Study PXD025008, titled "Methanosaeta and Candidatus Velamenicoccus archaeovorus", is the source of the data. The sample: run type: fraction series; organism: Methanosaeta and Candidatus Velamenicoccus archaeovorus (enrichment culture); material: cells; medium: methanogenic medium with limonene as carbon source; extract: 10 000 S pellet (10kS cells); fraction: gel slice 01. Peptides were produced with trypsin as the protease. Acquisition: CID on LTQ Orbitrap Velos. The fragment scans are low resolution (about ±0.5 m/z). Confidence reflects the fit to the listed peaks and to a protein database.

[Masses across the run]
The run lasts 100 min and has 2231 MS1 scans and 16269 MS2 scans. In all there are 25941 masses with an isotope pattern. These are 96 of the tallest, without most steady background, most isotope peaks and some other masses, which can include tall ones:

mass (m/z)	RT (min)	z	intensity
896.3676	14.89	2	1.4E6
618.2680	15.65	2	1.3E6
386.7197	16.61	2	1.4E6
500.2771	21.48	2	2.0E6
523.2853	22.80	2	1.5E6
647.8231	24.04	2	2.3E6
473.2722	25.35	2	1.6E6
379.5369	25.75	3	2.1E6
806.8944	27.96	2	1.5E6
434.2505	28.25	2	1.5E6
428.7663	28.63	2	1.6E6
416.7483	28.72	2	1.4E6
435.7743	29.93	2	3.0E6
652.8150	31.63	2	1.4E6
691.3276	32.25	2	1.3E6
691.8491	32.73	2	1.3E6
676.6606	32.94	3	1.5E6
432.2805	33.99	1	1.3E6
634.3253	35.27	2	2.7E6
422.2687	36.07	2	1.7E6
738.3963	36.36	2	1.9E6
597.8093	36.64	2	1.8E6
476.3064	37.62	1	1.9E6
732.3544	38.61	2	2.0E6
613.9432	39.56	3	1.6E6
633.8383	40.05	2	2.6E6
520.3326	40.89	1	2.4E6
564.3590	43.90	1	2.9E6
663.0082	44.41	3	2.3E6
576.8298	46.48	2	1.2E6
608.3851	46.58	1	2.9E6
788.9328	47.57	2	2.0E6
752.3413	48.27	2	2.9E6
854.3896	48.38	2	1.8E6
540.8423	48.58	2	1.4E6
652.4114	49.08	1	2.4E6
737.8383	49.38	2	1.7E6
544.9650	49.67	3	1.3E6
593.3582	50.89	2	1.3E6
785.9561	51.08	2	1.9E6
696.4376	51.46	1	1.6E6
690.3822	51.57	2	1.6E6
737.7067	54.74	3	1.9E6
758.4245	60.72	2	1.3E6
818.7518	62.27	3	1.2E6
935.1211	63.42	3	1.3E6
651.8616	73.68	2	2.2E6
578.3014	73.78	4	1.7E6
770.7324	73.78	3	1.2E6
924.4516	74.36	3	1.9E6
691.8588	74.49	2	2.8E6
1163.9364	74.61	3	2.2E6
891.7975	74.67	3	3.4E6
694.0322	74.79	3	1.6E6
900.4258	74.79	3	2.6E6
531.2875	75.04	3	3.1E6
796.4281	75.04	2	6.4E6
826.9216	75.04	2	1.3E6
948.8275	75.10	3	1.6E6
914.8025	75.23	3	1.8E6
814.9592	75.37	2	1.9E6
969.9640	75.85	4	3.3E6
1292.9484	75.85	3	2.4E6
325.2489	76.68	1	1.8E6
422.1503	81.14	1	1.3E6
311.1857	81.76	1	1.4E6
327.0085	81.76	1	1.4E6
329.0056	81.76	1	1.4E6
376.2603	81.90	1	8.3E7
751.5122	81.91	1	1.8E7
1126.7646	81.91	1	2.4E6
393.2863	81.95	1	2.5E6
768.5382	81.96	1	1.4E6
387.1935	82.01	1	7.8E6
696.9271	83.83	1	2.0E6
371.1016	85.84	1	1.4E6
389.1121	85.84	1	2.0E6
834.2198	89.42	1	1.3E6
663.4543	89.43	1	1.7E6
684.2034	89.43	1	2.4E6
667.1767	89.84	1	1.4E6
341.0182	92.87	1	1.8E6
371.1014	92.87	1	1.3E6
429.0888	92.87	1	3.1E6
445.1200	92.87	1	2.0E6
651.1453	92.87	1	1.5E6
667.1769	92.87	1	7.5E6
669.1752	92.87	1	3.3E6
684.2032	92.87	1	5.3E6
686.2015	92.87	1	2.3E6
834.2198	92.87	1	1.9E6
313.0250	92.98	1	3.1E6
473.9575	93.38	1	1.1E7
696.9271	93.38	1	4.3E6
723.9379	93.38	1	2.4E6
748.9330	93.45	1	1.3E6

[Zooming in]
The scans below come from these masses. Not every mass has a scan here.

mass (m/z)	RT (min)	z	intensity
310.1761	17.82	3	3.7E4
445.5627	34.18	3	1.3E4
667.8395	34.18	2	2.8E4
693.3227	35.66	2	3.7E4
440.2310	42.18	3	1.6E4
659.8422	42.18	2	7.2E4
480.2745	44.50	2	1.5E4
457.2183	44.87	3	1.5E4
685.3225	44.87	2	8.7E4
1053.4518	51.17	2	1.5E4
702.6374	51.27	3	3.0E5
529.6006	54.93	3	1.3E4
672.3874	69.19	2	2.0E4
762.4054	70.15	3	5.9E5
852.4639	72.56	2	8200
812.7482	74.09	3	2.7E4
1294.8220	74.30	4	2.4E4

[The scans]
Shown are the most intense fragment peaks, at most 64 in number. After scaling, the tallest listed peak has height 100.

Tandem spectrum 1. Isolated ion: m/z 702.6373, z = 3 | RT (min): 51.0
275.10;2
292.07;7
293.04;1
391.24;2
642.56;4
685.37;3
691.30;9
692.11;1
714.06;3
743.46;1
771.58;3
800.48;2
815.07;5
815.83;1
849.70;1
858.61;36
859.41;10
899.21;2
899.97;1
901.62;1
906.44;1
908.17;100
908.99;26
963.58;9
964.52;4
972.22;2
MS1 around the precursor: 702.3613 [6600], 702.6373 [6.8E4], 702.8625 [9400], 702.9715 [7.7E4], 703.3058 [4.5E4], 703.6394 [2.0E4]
Interpretation: YQVSSDGYNWYWHDGTK
Reliability: high, 99%
Labelled peaks:
275.10;2 <n/a>
292.07;7 <b2>
293.04;1 <n/a>
391.24;2 <b3>
642.56;4 <n/a>
685.37;3 <y10++>
691.30;9 <n/a>
692.11;1 <n/a>
714.06;3 <y11++>
743.46;1 <n/a>
771.58;3 <y12++>
800.48;2 <n/a>
815.07;5 <y13++>
815.83;1 <n/a>
849.70;1 <n/a>
858.61;36 <y14++>
859.41;10 <n/a>
899.21;2 <n/a>
899.97;1 <n/a>
901.62;1 <n/a>
906.44;1 <n/a>
908.17;100 <y15++>
908.99;26 <n/a>
963.58;9 <n/a>
964.52;4 <n/a>
972.22;2 <y16++>

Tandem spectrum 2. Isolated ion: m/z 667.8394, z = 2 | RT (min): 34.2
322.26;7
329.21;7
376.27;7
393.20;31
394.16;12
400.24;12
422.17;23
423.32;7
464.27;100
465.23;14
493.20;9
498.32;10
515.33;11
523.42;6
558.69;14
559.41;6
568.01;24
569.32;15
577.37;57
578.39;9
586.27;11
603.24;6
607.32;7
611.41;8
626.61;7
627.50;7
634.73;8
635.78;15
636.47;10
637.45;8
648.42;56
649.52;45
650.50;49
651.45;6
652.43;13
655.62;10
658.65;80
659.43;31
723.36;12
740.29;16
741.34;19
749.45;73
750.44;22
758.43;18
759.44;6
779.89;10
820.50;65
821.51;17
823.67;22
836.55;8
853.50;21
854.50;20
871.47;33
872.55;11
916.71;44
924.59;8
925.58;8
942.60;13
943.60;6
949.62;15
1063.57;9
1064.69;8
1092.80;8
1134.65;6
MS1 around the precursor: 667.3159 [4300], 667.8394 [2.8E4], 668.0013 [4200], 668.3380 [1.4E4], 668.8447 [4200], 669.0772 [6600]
Interpretation: LSANEATAIAAM(ox)R
Reliability: high, 99%
Labelled peaks:
322.26;7 <y2>
329.21;7 <n/a>
376.27;7 <y3-NH3>
393.20;31 <y3>
394.16;12 <n/a>
400.24;12 <n/a>
422.17;23 <n/a>
423.32;7 <n/a>
464.27;100 <y4>
465.23;14 <y4 13C>
493.20;9 <n/a>
498.32;10 <b5-NH3>
515.33;11 <b5>
523.42;6 <y10-H2O++>
558.69;14 <n/a>
559.41;6 <n/a>
568.01;24 <y11++>
569.32;15 <b6-NH3>
577.37;57 <y5>
578.39;9 <y5 13C>
586.27;11 <b6>
603.24;6 <n/a>
607.32;7 <n/a>
611.41;8 <y12++>
626.61;7 <n/a>
627.50;7 <n/a>
634.73;8 <n/a>
635.78;15 <n/a>
636.47;10 <n/a>
637.45;8 <n/a>
648.42;56 <y6>
649.52;45 <n/a>
650.50;49 <n/a>
651.45;6 <n/a>
652.43;13 <n/a>
655.62;10 <n/a>
658.65;80 <p-H2O++>
659.43;31 <n/a>
723.36;12 <n/a>
740.29;16 <n/a>
741.34;19 <b8-NH3>
749.45;73 <y7>
750.44;22 <y7 13C>
758.43;18 <b8>
759.44;6 <b8 13C>
779.89;10 <n/a>
820.50;65 <y8>
821.51;17 <y8 13C>
823.67;22 <n/a>
836.55;8 <n/a>
853.50;21 <b9-H2O>
854.50;20 <n/a>
871.47;33 <b9>
872.55;11 <b9 13C>
916.71;44 <n/a>
924.59;8 <b10-H2O>
925.58;8 <n/a>
942.60;13 <b10>
943.60;6 <b10 13C>
949.62;15 <y9>
1063.57;9 <y10>
1064.69;8 <n/a>
1092.80;8 <n/a>
1134.65;6 <y11>

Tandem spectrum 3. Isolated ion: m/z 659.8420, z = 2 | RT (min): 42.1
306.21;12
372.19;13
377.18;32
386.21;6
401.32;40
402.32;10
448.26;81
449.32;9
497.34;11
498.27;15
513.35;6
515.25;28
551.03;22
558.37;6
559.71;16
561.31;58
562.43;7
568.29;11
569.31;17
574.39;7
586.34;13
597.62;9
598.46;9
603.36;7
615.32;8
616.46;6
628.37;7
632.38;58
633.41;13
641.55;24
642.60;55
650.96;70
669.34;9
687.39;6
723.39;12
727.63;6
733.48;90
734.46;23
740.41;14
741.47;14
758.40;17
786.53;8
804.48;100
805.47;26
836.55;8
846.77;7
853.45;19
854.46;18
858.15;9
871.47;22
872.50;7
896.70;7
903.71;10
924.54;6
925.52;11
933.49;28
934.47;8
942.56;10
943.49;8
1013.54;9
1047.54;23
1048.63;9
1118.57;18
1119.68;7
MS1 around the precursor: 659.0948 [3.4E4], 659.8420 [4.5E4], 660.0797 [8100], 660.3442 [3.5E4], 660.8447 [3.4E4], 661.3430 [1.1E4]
Relative to scan 2, the neutral mass is about 15.99 Da lighter. Shared peaks include scan 2's b5, b6, b8, b9 and b10. Moved by the same mass: that scan's y2 to 306.21, y3 to 377.18, y4 to 448.26, y5 to 561.31, y6 to 632.38.
Interpretation: LSANEATAIAAMR
Reliability: high, 99%
Labelled peaks:
306.21;12 <y2>
372.19;13 <n/a>
377.18;32 <y3>
386.21;6 <b4>
401.32;40 <n/a>
402.32;10 <n/a>
448.26;81 <y4>
449.32;9 <y4 13C>
497.34;11 <b5-H2O>
498.27;15 <b5-NH3>
513.35;6 <n/a>
515.25;28 <b5>
551.03;22 <n/a>
558.37;6 <a6>
559.71;16 <n/a>
561.31;58 <y5>
562.43;7 <y5 13C>
568.29;11 <b6-H2O>
569.31;17 <b6-NH3>
574.39;7 <n/a>
586.34;13 <b6>
597.62;9 <n/a>
598.46;9 <n/a>
603.36;7 <y12++>
615.32;8 <y6-NH3>
616.46;6 <n/a>
628.37;7 <n/a>
632.38;58 <y6>
633.41;13 <y6 13C>
641.55;24 <n/a>
642.60;55 <n/a>
650.96;70 <p-H2O++>
669.34;9 <b7-H2O>
687.39;6 <b7>
723.39;12 <n/a>
727.63;6 <n/a>
733.48;90 <y7>
734.46;23 <y7 13C>
740.41;14 <b8-H2O>
741.47;14 <n/a>
758.40;17 <b8>
786.53;8 <n/a>
804.48;100 <y8>
805.47;26 <y8 13C>
836.55;8 <n/a>
846.77;7 <n/a>
853.45;19 <b9-H2O>
854.46;18 <n/a>
858.15;9 <n/a>
871.47;22 <b9>
872.50;7 <b9 13C>
896.70;7 <n/a>
903.71;10 <n/a>
924.54;6 <b10-H2O>
925.52;11 <b10-NH3>
933.49;28 <y9>
934.47;8 <y9 13C>
942.56;10 <b10>
943.49;8 <n/a>
1013.54;9 <b11>
1047.54;23 <y10>
1048.63;9 <y10 13C>
1118.57;18 <y11>
1119.68;7 <y11 13C>

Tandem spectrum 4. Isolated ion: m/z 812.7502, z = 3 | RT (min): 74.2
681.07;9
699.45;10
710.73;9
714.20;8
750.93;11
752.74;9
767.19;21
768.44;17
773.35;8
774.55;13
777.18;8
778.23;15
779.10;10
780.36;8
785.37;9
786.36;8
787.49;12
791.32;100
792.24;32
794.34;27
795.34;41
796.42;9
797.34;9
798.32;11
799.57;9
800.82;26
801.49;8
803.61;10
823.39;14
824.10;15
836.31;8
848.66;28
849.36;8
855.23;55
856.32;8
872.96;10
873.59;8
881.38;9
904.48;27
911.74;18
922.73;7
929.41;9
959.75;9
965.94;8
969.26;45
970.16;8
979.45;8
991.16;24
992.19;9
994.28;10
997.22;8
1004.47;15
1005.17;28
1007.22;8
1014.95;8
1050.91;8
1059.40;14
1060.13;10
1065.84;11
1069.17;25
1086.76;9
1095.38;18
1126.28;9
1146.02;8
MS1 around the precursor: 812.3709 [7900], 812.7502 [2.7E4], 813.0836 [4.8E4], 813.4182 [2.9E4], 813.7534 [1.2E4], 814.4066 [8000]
Interpretation: KQLLDAVLSFSSDQLPEDMATK
Reliability: fairly high, 90%
Labelled peaks:
681.07;9 <n/a>
699.45;10 <n/a>
710.73;9 <n/a>
714.20;8 <n/a>
750.93;11 <n/a>
752.74;9 <n/a>
767.19;21 <n/a>
768.44;17 <n/a>
773.35;8 <n/a>
774.55;13 <n/a>
777.18;8 <n/a>
778.23;15 <n/a>
779.10;10 <n/a>
780.36;8 <n/a>
785.37;9 <n/a>
786.36;8 <n/a>
787.49;12 <n/a>
791.32;100 <y7>
792.24;32 <y7 13C>
794.34;27 <n/a>
795.34;41 <n/a>
796.42;9 <n/a>
797.34;9 <n/a>
798.32;11 <n/a>
799.57;9 <n/a>
800.82;26 <n/a>
801.49;8 <n/a>
803.61;10 <n/a>
823.39;14 <b15++>
824.10;15 <n/a>
836.31;8 <n/a>
848.66;28 <n/a>
849.36;8 <n/a>
855.23;55 <n/a>
856.32;8 <n/a>
872.96;10 <n/a>
873.59;8 <n/a>
881.38;9 <b8>
904.48;27 <y8>
911.74;18 <n/a>
922.73;7 <n/a>
929.41;9 <n/a>
959.75;9 <n/a>
965.94;8 <n/a>
969.26;45 <n/a>
970.16;8 <n/a>
979.45;8 <n/a>
991.16;24 <n/a>
992.19;9 <n/a>
994.28;10 <b18++>
997.22;8 <n/a>
1004.47;15 <n/a>
1005.17;28 <n/a>
1007.22;8 <n/a>
1014.95;8 <n/a>
1050.91;8 <n/a>
1059.40;14 <n/a>
1060.13;10 <n/a>
1065.84;11 <n/a>
1069.17;25 <n/a>
1086.76;9 <n/a>
1095.38;18 <n/a>
1126.28;9 <n/a>
1146.02;8 <n/a>

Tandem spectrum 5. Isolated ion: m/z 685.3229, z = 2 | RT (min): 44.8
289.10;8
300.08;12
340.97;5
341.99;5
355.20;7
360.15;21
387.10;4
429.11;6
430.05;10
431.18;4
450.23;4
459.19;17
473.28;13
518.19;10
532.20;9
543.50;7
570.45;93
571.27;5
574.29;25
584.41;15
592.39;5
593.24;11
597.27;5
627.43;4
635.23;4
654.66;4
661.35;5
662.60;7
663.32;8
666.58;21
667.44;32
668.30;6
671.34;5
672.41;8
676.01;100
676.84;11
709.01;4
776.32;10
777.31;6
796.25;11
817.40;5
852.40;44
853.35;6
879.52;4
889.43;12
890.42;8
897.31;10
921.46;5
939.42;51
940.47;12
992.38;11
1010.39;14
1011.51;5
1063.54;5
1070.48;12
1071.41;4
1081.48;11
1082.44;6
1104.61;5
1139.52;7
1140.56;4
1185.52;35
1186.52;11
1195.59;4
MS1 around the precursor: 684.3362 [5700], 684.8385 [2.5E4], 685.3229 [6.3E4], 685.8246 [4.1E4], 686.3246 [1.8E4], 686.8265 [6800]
Interpretation: AIDMSYDTLANR
Reliability: high, 99%
Labelled peaks:
289.10;8 <y2>
300.08;12 <b3>
340.97;5 <n/a>
341.99;5 <n/a>
355.20;7 <n/a>
360.15;21 <y3>
387.10;4 <n/a>
429.11;6 <n/a>
430.05;10 <n/a>
431.18;4 <b4>
450.23;4 <n/a>
459.19;17 <n/a>
473.28;13 <y4>
518.19;10 <b5>
532.20;9 <n/a>
543.50;7 <n/a>
570.45;93 <n/a>
571.27;5 <n/a>
574.29;25 <y5>
584.41;15 <y10-H2O++>
592.39;5 <n/a>
593.24;11 <y10++>
597.27;5 <n/a>
627.43;4 <n/a>
635.23;4 <n/a>
654.66;4 <n/a>
661.35;5 <n/a>
662.60;7 <n/a>
663.32;8 <b6-H2O>
666.58;21 <n/a>
667.44;32 <n/a>
668.30;6 <n/a>
671.34;5 <y6-H2O>
672.41;8 <n/a>
676.01;100 <p-H2O++>
676.84;11 <n/a>
709.01;4 <n/a>
776.32;10 <n/a>
777.31;6 <n/a>
796.25;11 <b7>
817.40;5 <n/a>
852.40;44 <y7>
853.35;6 <y7 13C>
879.52;4 <n/a>
889.43;12 <n/a>
890.42;8 <n/a>
897.31;10 <b8>
921.46;5 <y8-H2O>
939.42;51 <y8>
940.47;12 <y8 13C>
992.38;11 <b9-H2O>
1010.39;14 <b9>
1011.51;5 <b9 13C>
1063.54;5 <b10-H2O>
1070.48;12 <y9>
1071.41;4 <y9 13C>
1081.48;11 <b10>
1082.44;6 <b10 13C>
1104.61;5 <n/a>
1139.52;7 <n/a>
1140.56;4 <n/a>
1185.52;35 <y10>
1186.52;11 <y10 13C>
1195.59;4 <b11>

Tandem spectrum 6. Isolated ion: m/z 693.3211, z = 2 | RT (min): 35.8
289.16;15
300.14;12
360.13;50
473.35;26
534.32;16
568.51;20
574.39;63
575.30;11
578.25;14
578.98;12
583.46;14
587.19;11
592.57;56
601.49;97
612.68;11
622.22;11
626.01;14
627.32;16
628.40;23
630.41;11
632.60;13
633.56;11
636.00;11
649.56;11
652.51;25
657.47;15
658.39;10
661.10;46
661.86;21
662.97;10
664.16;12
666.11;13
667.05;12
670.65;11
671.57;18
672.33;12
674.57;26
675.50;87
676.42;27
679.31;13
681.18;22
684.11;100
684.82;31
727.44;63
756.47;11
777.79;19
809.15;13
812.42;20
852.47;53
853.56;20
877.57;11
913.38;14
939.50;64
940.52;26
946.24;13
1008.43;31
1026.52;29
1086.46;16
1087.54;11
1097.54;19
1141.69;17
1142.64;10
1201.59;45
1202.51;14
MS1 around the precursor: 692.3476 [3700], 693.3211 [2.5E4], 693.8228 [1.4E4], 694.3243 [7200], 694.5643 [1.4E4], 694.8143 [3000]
Compared with scan 5, the neutral mass is about 16.00 Da heavier. Recurring here: scan 5's b3, y2, y3, y4, y5, y7 and y8. Moved by the same mass: scan 5's b5 to 534.32, b7 to 812.42, b8 to 913.38, b9 to 1026.52, b10 to 1097.54.
Interpretation: AIDM(ox)SYDTLANR
Reliability: high, 99%
Labelled peaks:
289.16;15 <y2>
300.14;12 <b3>
360.13;50 <y3>
473.35;26 <y4>
534.32;16 <b5>
568.51;20 <n/a>
574.39;63 <y5>
575.30;11 <y5 13C>
578.25;14 <n/a>
578.98;12 <n/a>
583.46;14 <n/a>
587.19;11 <n/a>
592.57;56 <n/a>
601.49;97 <y10++>
612.68;11 <n/a>
622.22;11 <n/a>
626.01;14 <n/a>
627.32;16 <n/a>
628.40;23 <n/a>
630.41;11 <n/a>
632.60;13 <n/a>
633.56;11 <n/a>
636.00;11 <n/a>
649.56;11 <n/a>
652.51;25 <n/a>
657.47;15 <n/a>
658.39;10 <n/a>
661.10;46 <n/a>
661.86;21 <n/a>
662.97;10 <n/a>
664.16;12 <n/a>
666.11;13 <n/a>
667.05;12 <n/a>
670.65;11 <n/a>
671.57;18 <n/a>
672.33;12 <n/a>
674.57;26 <n/a>
675.50;87 <n/a>
676.42;27 <n/a>
679.31;13 <b6-H2O>
681.18;22 <n/a>
684.11;100 <p-H2O++>
684.82;31 <n/a>
727.44;63 <n/a>
756.47;11 <n/a>
777.79;19 <n/a>
809.15;13 <n/a>
812.42;20 <b7>
852.47;53 <y7>
853.56;20 <y7 13C>
877.57;11 <n/a>
913.38;14 <b8>
939.50;64 <y8>
940.52;26 <y8 13C>
946.24;13 <n/a>
1008.43;31 <b9-H2O>
1026.52;29 <b9>
1086.46;16 <y9>
1087.54;11 <y9 13C>
1097.54;19 <b10>
1141.69;17 <n/a>
1142.64;10 <n/a>
1201.59;45 <y10>
1202.51;14 <y10 13C>

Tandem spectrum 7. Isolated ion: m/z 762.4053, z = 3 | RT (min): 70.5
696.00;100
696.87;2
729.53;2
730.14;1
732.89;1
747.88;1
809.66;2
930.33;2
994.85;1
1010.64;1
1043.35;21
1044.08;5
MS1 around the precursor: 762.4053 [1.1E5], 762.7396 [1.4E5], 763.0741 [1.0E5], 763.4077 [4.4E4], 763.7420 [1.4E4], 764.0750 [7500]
Interpretation: VTPEQLDELLHPIINPAEEK
Reliability: fairly high, 90%
Labelled peaks:
696.00;100 <y18+++>
696.87;2 <n/a>
729.53;2 <y19+++>
730.14;1 <n/a>
732.89;1 <n/a>
747.88;1 <n/a>
809.66;2 <n/a>
930.33;2 <y16++>
994.85;1 <n/a>
1010.64;1 <n/a>
1043.35;21 <y18++>
1044.08;5 <n/a>

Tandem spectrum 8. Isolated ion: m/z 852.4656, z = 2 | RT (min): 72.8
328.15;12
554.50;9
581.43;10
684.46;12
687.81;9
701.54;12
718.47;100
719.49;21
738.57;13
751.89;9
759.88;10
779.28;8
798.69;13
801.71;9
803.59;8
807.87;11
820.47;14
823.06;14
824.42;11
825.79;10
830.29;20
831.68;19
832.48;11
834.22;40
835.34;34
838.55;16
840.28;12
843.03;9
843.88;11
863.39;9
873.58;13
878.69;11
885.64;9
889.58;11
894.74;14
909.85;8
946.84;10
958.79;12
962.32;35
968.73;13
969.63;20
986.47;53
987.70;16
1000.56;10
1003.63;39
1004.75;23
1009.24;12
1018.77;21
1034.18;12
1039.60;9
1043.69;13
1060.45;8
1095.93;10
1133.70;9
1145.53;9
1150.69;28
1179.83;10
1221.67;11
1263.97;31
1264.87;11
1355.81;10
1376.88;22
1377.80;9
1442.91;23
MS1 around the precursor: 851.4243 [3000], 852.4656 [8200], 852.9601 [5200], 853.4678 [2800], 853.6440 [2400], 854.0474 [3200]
Interpretation: NNVLLM(ox)GDIPFLVSR
Reliability: fairly high, 90%
Labelled peaks:
328.15;12 <b3>
554.50;9 <b5>
581.43;10 <n/a>
684.46;12 <b6-NH3>
687.81;9 <n/a>
701.54;12 <b6 or y6-NH3>
718.47;100 <y6>
719.49;21 <y6 13C>
738.57;13 <y13++>
751.89;9 <n/a>
759.88;10 <n/a>
779.28;8 <n/a>
798.69;13 <n/a>
801.71;9 <n/a>
803.59;8 <n/a>
807.87;11 <n/a>
820.47;14 <n/a>
823.06;14 <n/a>
824.42;11 <n/a>
825.79;10 <n/a>
830.29;20 <n/a>
831.68;19 <y7>
832.48;11 <n/a>
834.22;40 <n/a>
835.34;34 <n/a>
838.55;16 <n/a>
840.28;12 <n/a>
843.03;9 <n/a>
843.88;11 <n/a>
863.39;9 <n/a>
873.58;13 <b8>
878.69;11 <n/a>
885.64;9 <n/a>
889.58;11 <n/a>
894.74;14 <n/a>
909.85;8 <n/a>
946.84;10 <n/a>
958.79;12 <n/a>
962.32;35 <n/a>
968.73;13 <n/a>
969.63;20 <b9-NH3>
986.47;53 <b9>
987.70;16 <n/a>
1000.56;10 <n/a>
1003.63;39 <y9>
1004.75;23 <y9 13C>
1009.24;12 <n/a>
1018.77;21 <n/a>
1034.18;12 <n/a>
1039.60;9 <n/a>
1043.69;13 <n/a>
1060.45;8 <n/a>
1095.93;10 <n/a>
1133.70;9 <y10-NH3>
1145.53;9 <n/a>
1150.69;28 <y10>
1179.83;10 <n/a>
1221.67;11 <n/a>
1263.97;31 <y11>
1264.87;11 <y11 13C>
1355.81;10 <n/a>
1376.88;22 <y12>
1377.80;9 <y12 13C>
1442.91;23 <b13>

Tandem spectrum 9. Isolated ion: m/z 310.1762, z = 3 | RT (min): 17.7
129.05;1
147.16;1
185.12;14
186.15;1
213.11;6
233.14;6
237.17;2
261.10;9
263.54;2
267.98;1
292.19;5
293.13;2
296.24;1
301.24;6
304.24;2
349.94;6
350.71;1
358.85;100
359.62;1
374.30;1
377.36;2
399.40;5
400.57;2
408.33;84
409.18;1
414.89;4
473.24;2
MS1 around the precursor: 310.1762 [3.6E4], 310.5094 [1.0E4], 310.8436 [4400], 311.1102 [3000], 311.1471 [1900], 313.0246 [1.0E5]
Interpretation: LVDKYYK
Reliability: high, 99%
Labelled peaks:
129.05;1 <n/a>
147.16;1 <n/a>
185.12;14 <a2>
186.15;1 <n/a>
213.11;6 <b2>
233.14;6 <n/a>
237.17;2 <n/a>
261.10;9 <n/a>
263.54;2 <n/a>
267.98;1 <n/a>
292.19;5 <n/a>
293.13;2 <n/a>
296.24;1 <n/a>
301.24;6 <n/a>
304.24;2 <n/a>
349.94;6 <n/a>
350.71;1 <n/a>
358.85;100 <y5++>
359.62;1 <n/a>
374.30;1 <n/a>
377.36;2 <n/a>
399.40;5 <y6-H2O++>
400.57;2 <n/a>
408.33;84 <y6++>
409.18;1 <n/a>
414.89;4 <n/a>
473.24;2 <n/a>

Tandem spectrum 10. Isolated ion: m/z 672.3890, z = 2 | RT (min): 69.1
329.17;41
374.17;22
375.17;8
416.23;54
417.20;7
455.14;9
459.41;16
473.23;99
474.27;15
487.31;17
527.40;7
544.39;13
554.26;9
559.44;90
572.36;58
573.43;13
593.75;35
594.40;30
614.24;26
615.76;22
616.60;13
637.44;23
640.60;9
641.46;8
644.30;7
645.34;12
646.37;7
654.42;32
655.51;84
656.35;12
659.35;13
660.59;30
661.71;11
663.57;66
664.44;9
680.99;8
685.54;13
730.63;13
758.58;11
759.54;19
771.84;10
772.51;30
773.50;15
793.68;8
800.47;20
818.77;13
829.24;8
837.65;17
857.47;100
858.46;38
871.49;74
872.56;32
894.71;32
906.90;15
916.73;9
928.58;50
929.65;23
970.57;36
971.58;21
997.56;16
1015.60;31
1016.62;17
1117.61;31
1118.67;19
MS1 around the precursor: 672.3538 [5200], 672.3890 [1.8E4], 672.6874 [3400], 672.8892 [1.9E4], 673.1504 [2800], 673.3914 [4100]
Interpretation: ILFIGDIVGSPGR
Reliability: high, 99%
Labelled peaks:
329.17;41 <y3>
374.17;22 <b3>
375.17;8 <b3 13C>
416.23;54 <y4>
417.20;7 <y4 13C>
455.14;9 <n/a>
459.41;16 <a4>
473.23;99 <y5>
474.27;15 <y5 13C>
487.31;17 <b4>
527.40;7 <b5-NH3>
544.39;13 <b5>
554.26;9 <n/a>
559.44;90 <y11++>
572.36;58 <y6>
573.43;13 <y6 13C>
593.75;35 <n/a>
594.40;30 <n/a>
614.24;26 <n/a>
615.76;22 <n/a>
616.60;13 <n/a>
637.44;23 <n/a>
640.60;9 <n/a>
641.46;8 <n/a>
644.30;7 <n/a>
645.34;12 <n/a>
646.37;7 <n/a>
654.42;32 <n/a>
655.51;84 <n/a>
656.35;12 <n/a>
659.35;13 <b6>
660.59;30 <n/a>
661.71;11 <n/a>
663.57;66 <p-H2O++>
664.44;9 <n/a>
680.99;8 <n/a>
685.54;13 <y7>
730.63;13 <n/a>
758.58;11 <n/a>
759.54;19 <n/a>
771.84;10 <n/a>
772.51;30 <b7>
773.50;15 <b7 13C>
793.68;8 <n/a>
800.47;20 <y8>
818.77;13 <n/a>
829.24;8 <n/a>
837.65;17 <n/a>
857.47;100 <y9>
858.46;38 <y9 13C>
871.49;74 <b8>
872.56;32 <b8 13C>
894.71;32 <n/a>
906.90;15 <n/a>
916.73;9 <n/a>
928.58;50 <b9>
929.65;23 <b9 13C>
970.57;36 <y10>
971.58;21 <y10 13C>
997.56;16 <b10-H2O>
1015.60;31 <b10>
1016.62;17 <b10 13C>
1117.61;31 <y11>
1118.67;19 <y11 13C>

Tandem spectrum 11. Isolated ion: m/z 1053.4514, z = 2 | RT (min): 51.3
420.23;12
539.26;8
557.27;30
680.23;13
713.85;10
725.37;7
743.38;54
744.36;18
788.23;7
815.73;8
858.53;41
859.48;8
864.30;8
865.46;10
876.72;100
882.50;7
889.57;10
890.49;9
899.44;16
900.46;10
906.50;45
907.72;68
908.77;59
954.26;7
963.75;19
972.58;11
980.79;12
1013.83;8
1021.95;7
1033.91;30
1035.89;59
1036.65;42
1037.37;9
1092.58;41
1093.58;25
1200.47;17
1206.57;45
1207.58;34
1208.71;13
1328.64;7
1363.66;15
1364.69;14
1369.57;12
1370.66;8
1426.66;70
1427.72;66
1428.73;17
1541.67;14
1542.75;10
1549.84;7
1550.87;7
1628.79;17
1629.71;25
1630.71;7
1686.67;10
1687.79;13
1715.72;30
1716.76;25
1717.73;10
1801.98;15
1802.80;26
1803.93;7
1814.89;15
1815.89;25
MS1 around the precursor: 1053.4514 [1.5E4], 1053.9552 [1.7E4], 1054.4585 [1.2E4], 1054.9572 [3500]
Same neutral mass as scan 1, at another charge and at about the same time. Shared peaks include that scan's y11++, y14++ and y15++.
Interpretation: YQVSSDGYNWYWHDGTK
Reliability: high, 99%
Labelled peaks:
420.23;12 <y4>
539.26;8 <y5-H2O>
557.27;30 <y5>
680.23;13 <b6>
713.85;10 <y11++>
725.37;7 <y6-H2O>
743.38;54 <y6>
744.36;18 <y6 13C>
788.23;7 <n/a>
815.73;8 <n/a>
858.53;41 <y14++>
859.48;8 <n/a>
864.30;8 <n/a>
865.46;10 <n/a>
876.72;100 <n/a>
882.50;7 <b8-H2O>
889.57;10 <n/a>
890.49;9 <n/a>
899.44;16 <n/a>
900.46;10 <b8>
906.50;45 <y7>
907.72;68 <y15++>
908.77;59 <n/a>
954.26;7 <n/a>
963.75;19 <n/a>
972.58;11 <n/a>
980.79;12 <n/a>
1013.83;8 <n/a>
1021.95;7 <n/a>
1033.91;30 <n/a>
1035.89;59 <n/a>
1036.65;42 <n/a>
1037.37;9 <n/a>
1092.58;41 <y8>
1093.58;25 <y8 13C>
1200.47;17 <b10>
1206.57;45 <y9>
1207.58;34 <y9 13C>
1208.71;13 <n/a>
1328.64;7 <n/a>
1363.66;15 <b11>
1364.69;14 <b11 13C>
1369.57;12 <y10>
1370.66;8 <y10 13C>
1426.66;70 <y11>
1427.72;66 <y11 13C>
1428.73;17 <n/a>
1541.67;14 <y12>
1542.75;10 <y12 13C>
1549.84;7 <b12>
1550.87;7 <b12 13C>
1628.79;17 <y13>
1629.71;25 <n/a>
1630.71;7 <n/a>
1686.67;10 <b13>
1687.79;13 <b13 13C>
1715.72;30 <y14>
1716.76;25 <y14 13C>
1717.73;10 <n/a>
1801.98;15 <n/a>
1802.80;26 <n/a>
1803.93;7 <n/a>
1814.89;15 <y15>
1815.89;25 <n/a>

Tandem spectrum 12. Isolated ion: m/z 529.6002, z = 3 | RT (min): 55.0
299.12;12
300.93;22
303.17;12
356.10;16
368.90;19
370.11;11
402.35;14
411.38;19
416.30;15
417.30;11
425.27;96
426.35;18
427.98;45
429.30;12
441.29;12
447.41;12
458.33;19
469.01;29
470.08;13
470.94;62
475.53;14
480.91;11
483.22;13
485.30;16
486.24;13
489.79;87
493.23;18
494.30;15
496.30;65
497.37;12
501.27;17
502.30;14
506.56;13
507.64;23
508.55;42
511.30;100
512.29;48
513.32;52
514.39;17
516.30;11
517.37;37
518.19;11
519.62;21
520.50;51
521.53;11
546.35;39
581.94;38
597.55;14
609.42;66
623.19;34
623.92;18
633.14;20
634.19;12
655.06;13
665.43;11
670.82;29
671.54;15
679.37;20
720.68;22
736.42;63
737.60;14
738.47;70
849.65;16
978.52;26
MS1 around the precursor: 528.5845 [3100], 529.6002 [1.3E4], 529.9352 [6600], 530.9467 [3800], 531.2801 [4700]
Interpretation: RM(ox)VFDALEIADYK
Reliability: high, 99%
Labelled peaks:
299.12;12 <n/a>
300.93;22 <n/a>
303.17;12 <n/a>
356.10;16 <n/a>
368.90;19 <b6++>
370.11;11 <n/a>
402.35;14 <n/a>
411.38;19 <n/a>
416.30;15 <n/a>
417.30;11 <n/a>
425.27;96 <y3>
426.35;18 <n/a>
427.98;45 <n/a>
429.30;12 <n/a>
441.29;12 <n/a>
447.41;12 <n/a>
458.33;19 <n/a>
469.01;29 <n/a>
470.08;13 <n/a>
470.94;62 <n/a>
475.53;14 <n/a>
480.91;11 <n/a>
483.22;13 <n/a>
485.30;16 <n/a>
486.24;13 <n/a>
489.79;87 <b8++>
493.23;18 <n/a>
494.30;15 <n/a>
496.30;65 <y4>
497.37;12 <y4 13C>
501.27;17 <n/a>
502.30;14 <n/a>
506.56;13 <n/a>
507.64;23 <n/a>
508.55;42 <n/a>
511.30;100 <n/a>
512.29;48 <n/a>
513.32;52 <n/a>
514.39;17 <n/a>
516.30;11 <n/a>
517.37;37 <n/a>
518.19;11 <n/a>
519.62;21 <n/a>
520.50;51 <n/a>
521.53;11 <n/a>
546.35;39 <b9++>
581.94;38 <b10++>
597.55;14 <n/a>
609.42;66 <y5>
623.19;34 <n/a>
623.92;18 <n/a>
633.14;20 <n/a>
634.19;12 <n/a>
655.06;13 <n/a>
665.43;11 <b5>
670.82;29 <n/a>
671.54;15 <n/a>
679.37;20 <n/a>
720.68;22 <n/a>
736.42;63 <b6>
737.60;14 <b6 13C>
738.47;70 <y6>
849.65;16 <n/a>
978.52;26 <b8>

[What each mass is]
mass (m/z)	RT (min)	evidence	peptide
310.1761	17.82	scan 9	LVDKYYK
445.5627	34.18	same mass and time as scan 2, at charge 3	LSANEATAIAAM(ox)R
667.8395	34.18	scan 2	LSANEATAIAAM(ox)R
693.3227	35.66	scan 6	AIDM(ox)SYDTLANR
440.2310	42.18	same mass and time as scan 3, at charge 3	LSANEATAIAAMR
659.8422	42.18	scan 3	LSANEATAIAAMR
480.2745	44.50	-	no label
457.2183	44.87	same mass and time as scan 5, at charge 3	AIDMSYDTLANR
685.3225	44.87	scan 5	AIDMSYDTLANR
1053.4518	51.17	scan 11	YQVSSDGYNWYWHDGTK
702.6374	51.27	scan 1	YQVSSDGYNWYWHDGTK
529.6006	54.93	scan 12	RM(ox)VFDALEIADYK
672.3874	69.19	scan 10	ILFIGDIVGSPGR
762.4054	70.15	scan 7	VTPEQLDELLHPIINPAEEK
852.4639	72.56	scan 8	NNVLLM(ox)GDIPFLVSR
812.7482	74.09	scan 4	KQLLDAVLSFSSDQLPEDMATK
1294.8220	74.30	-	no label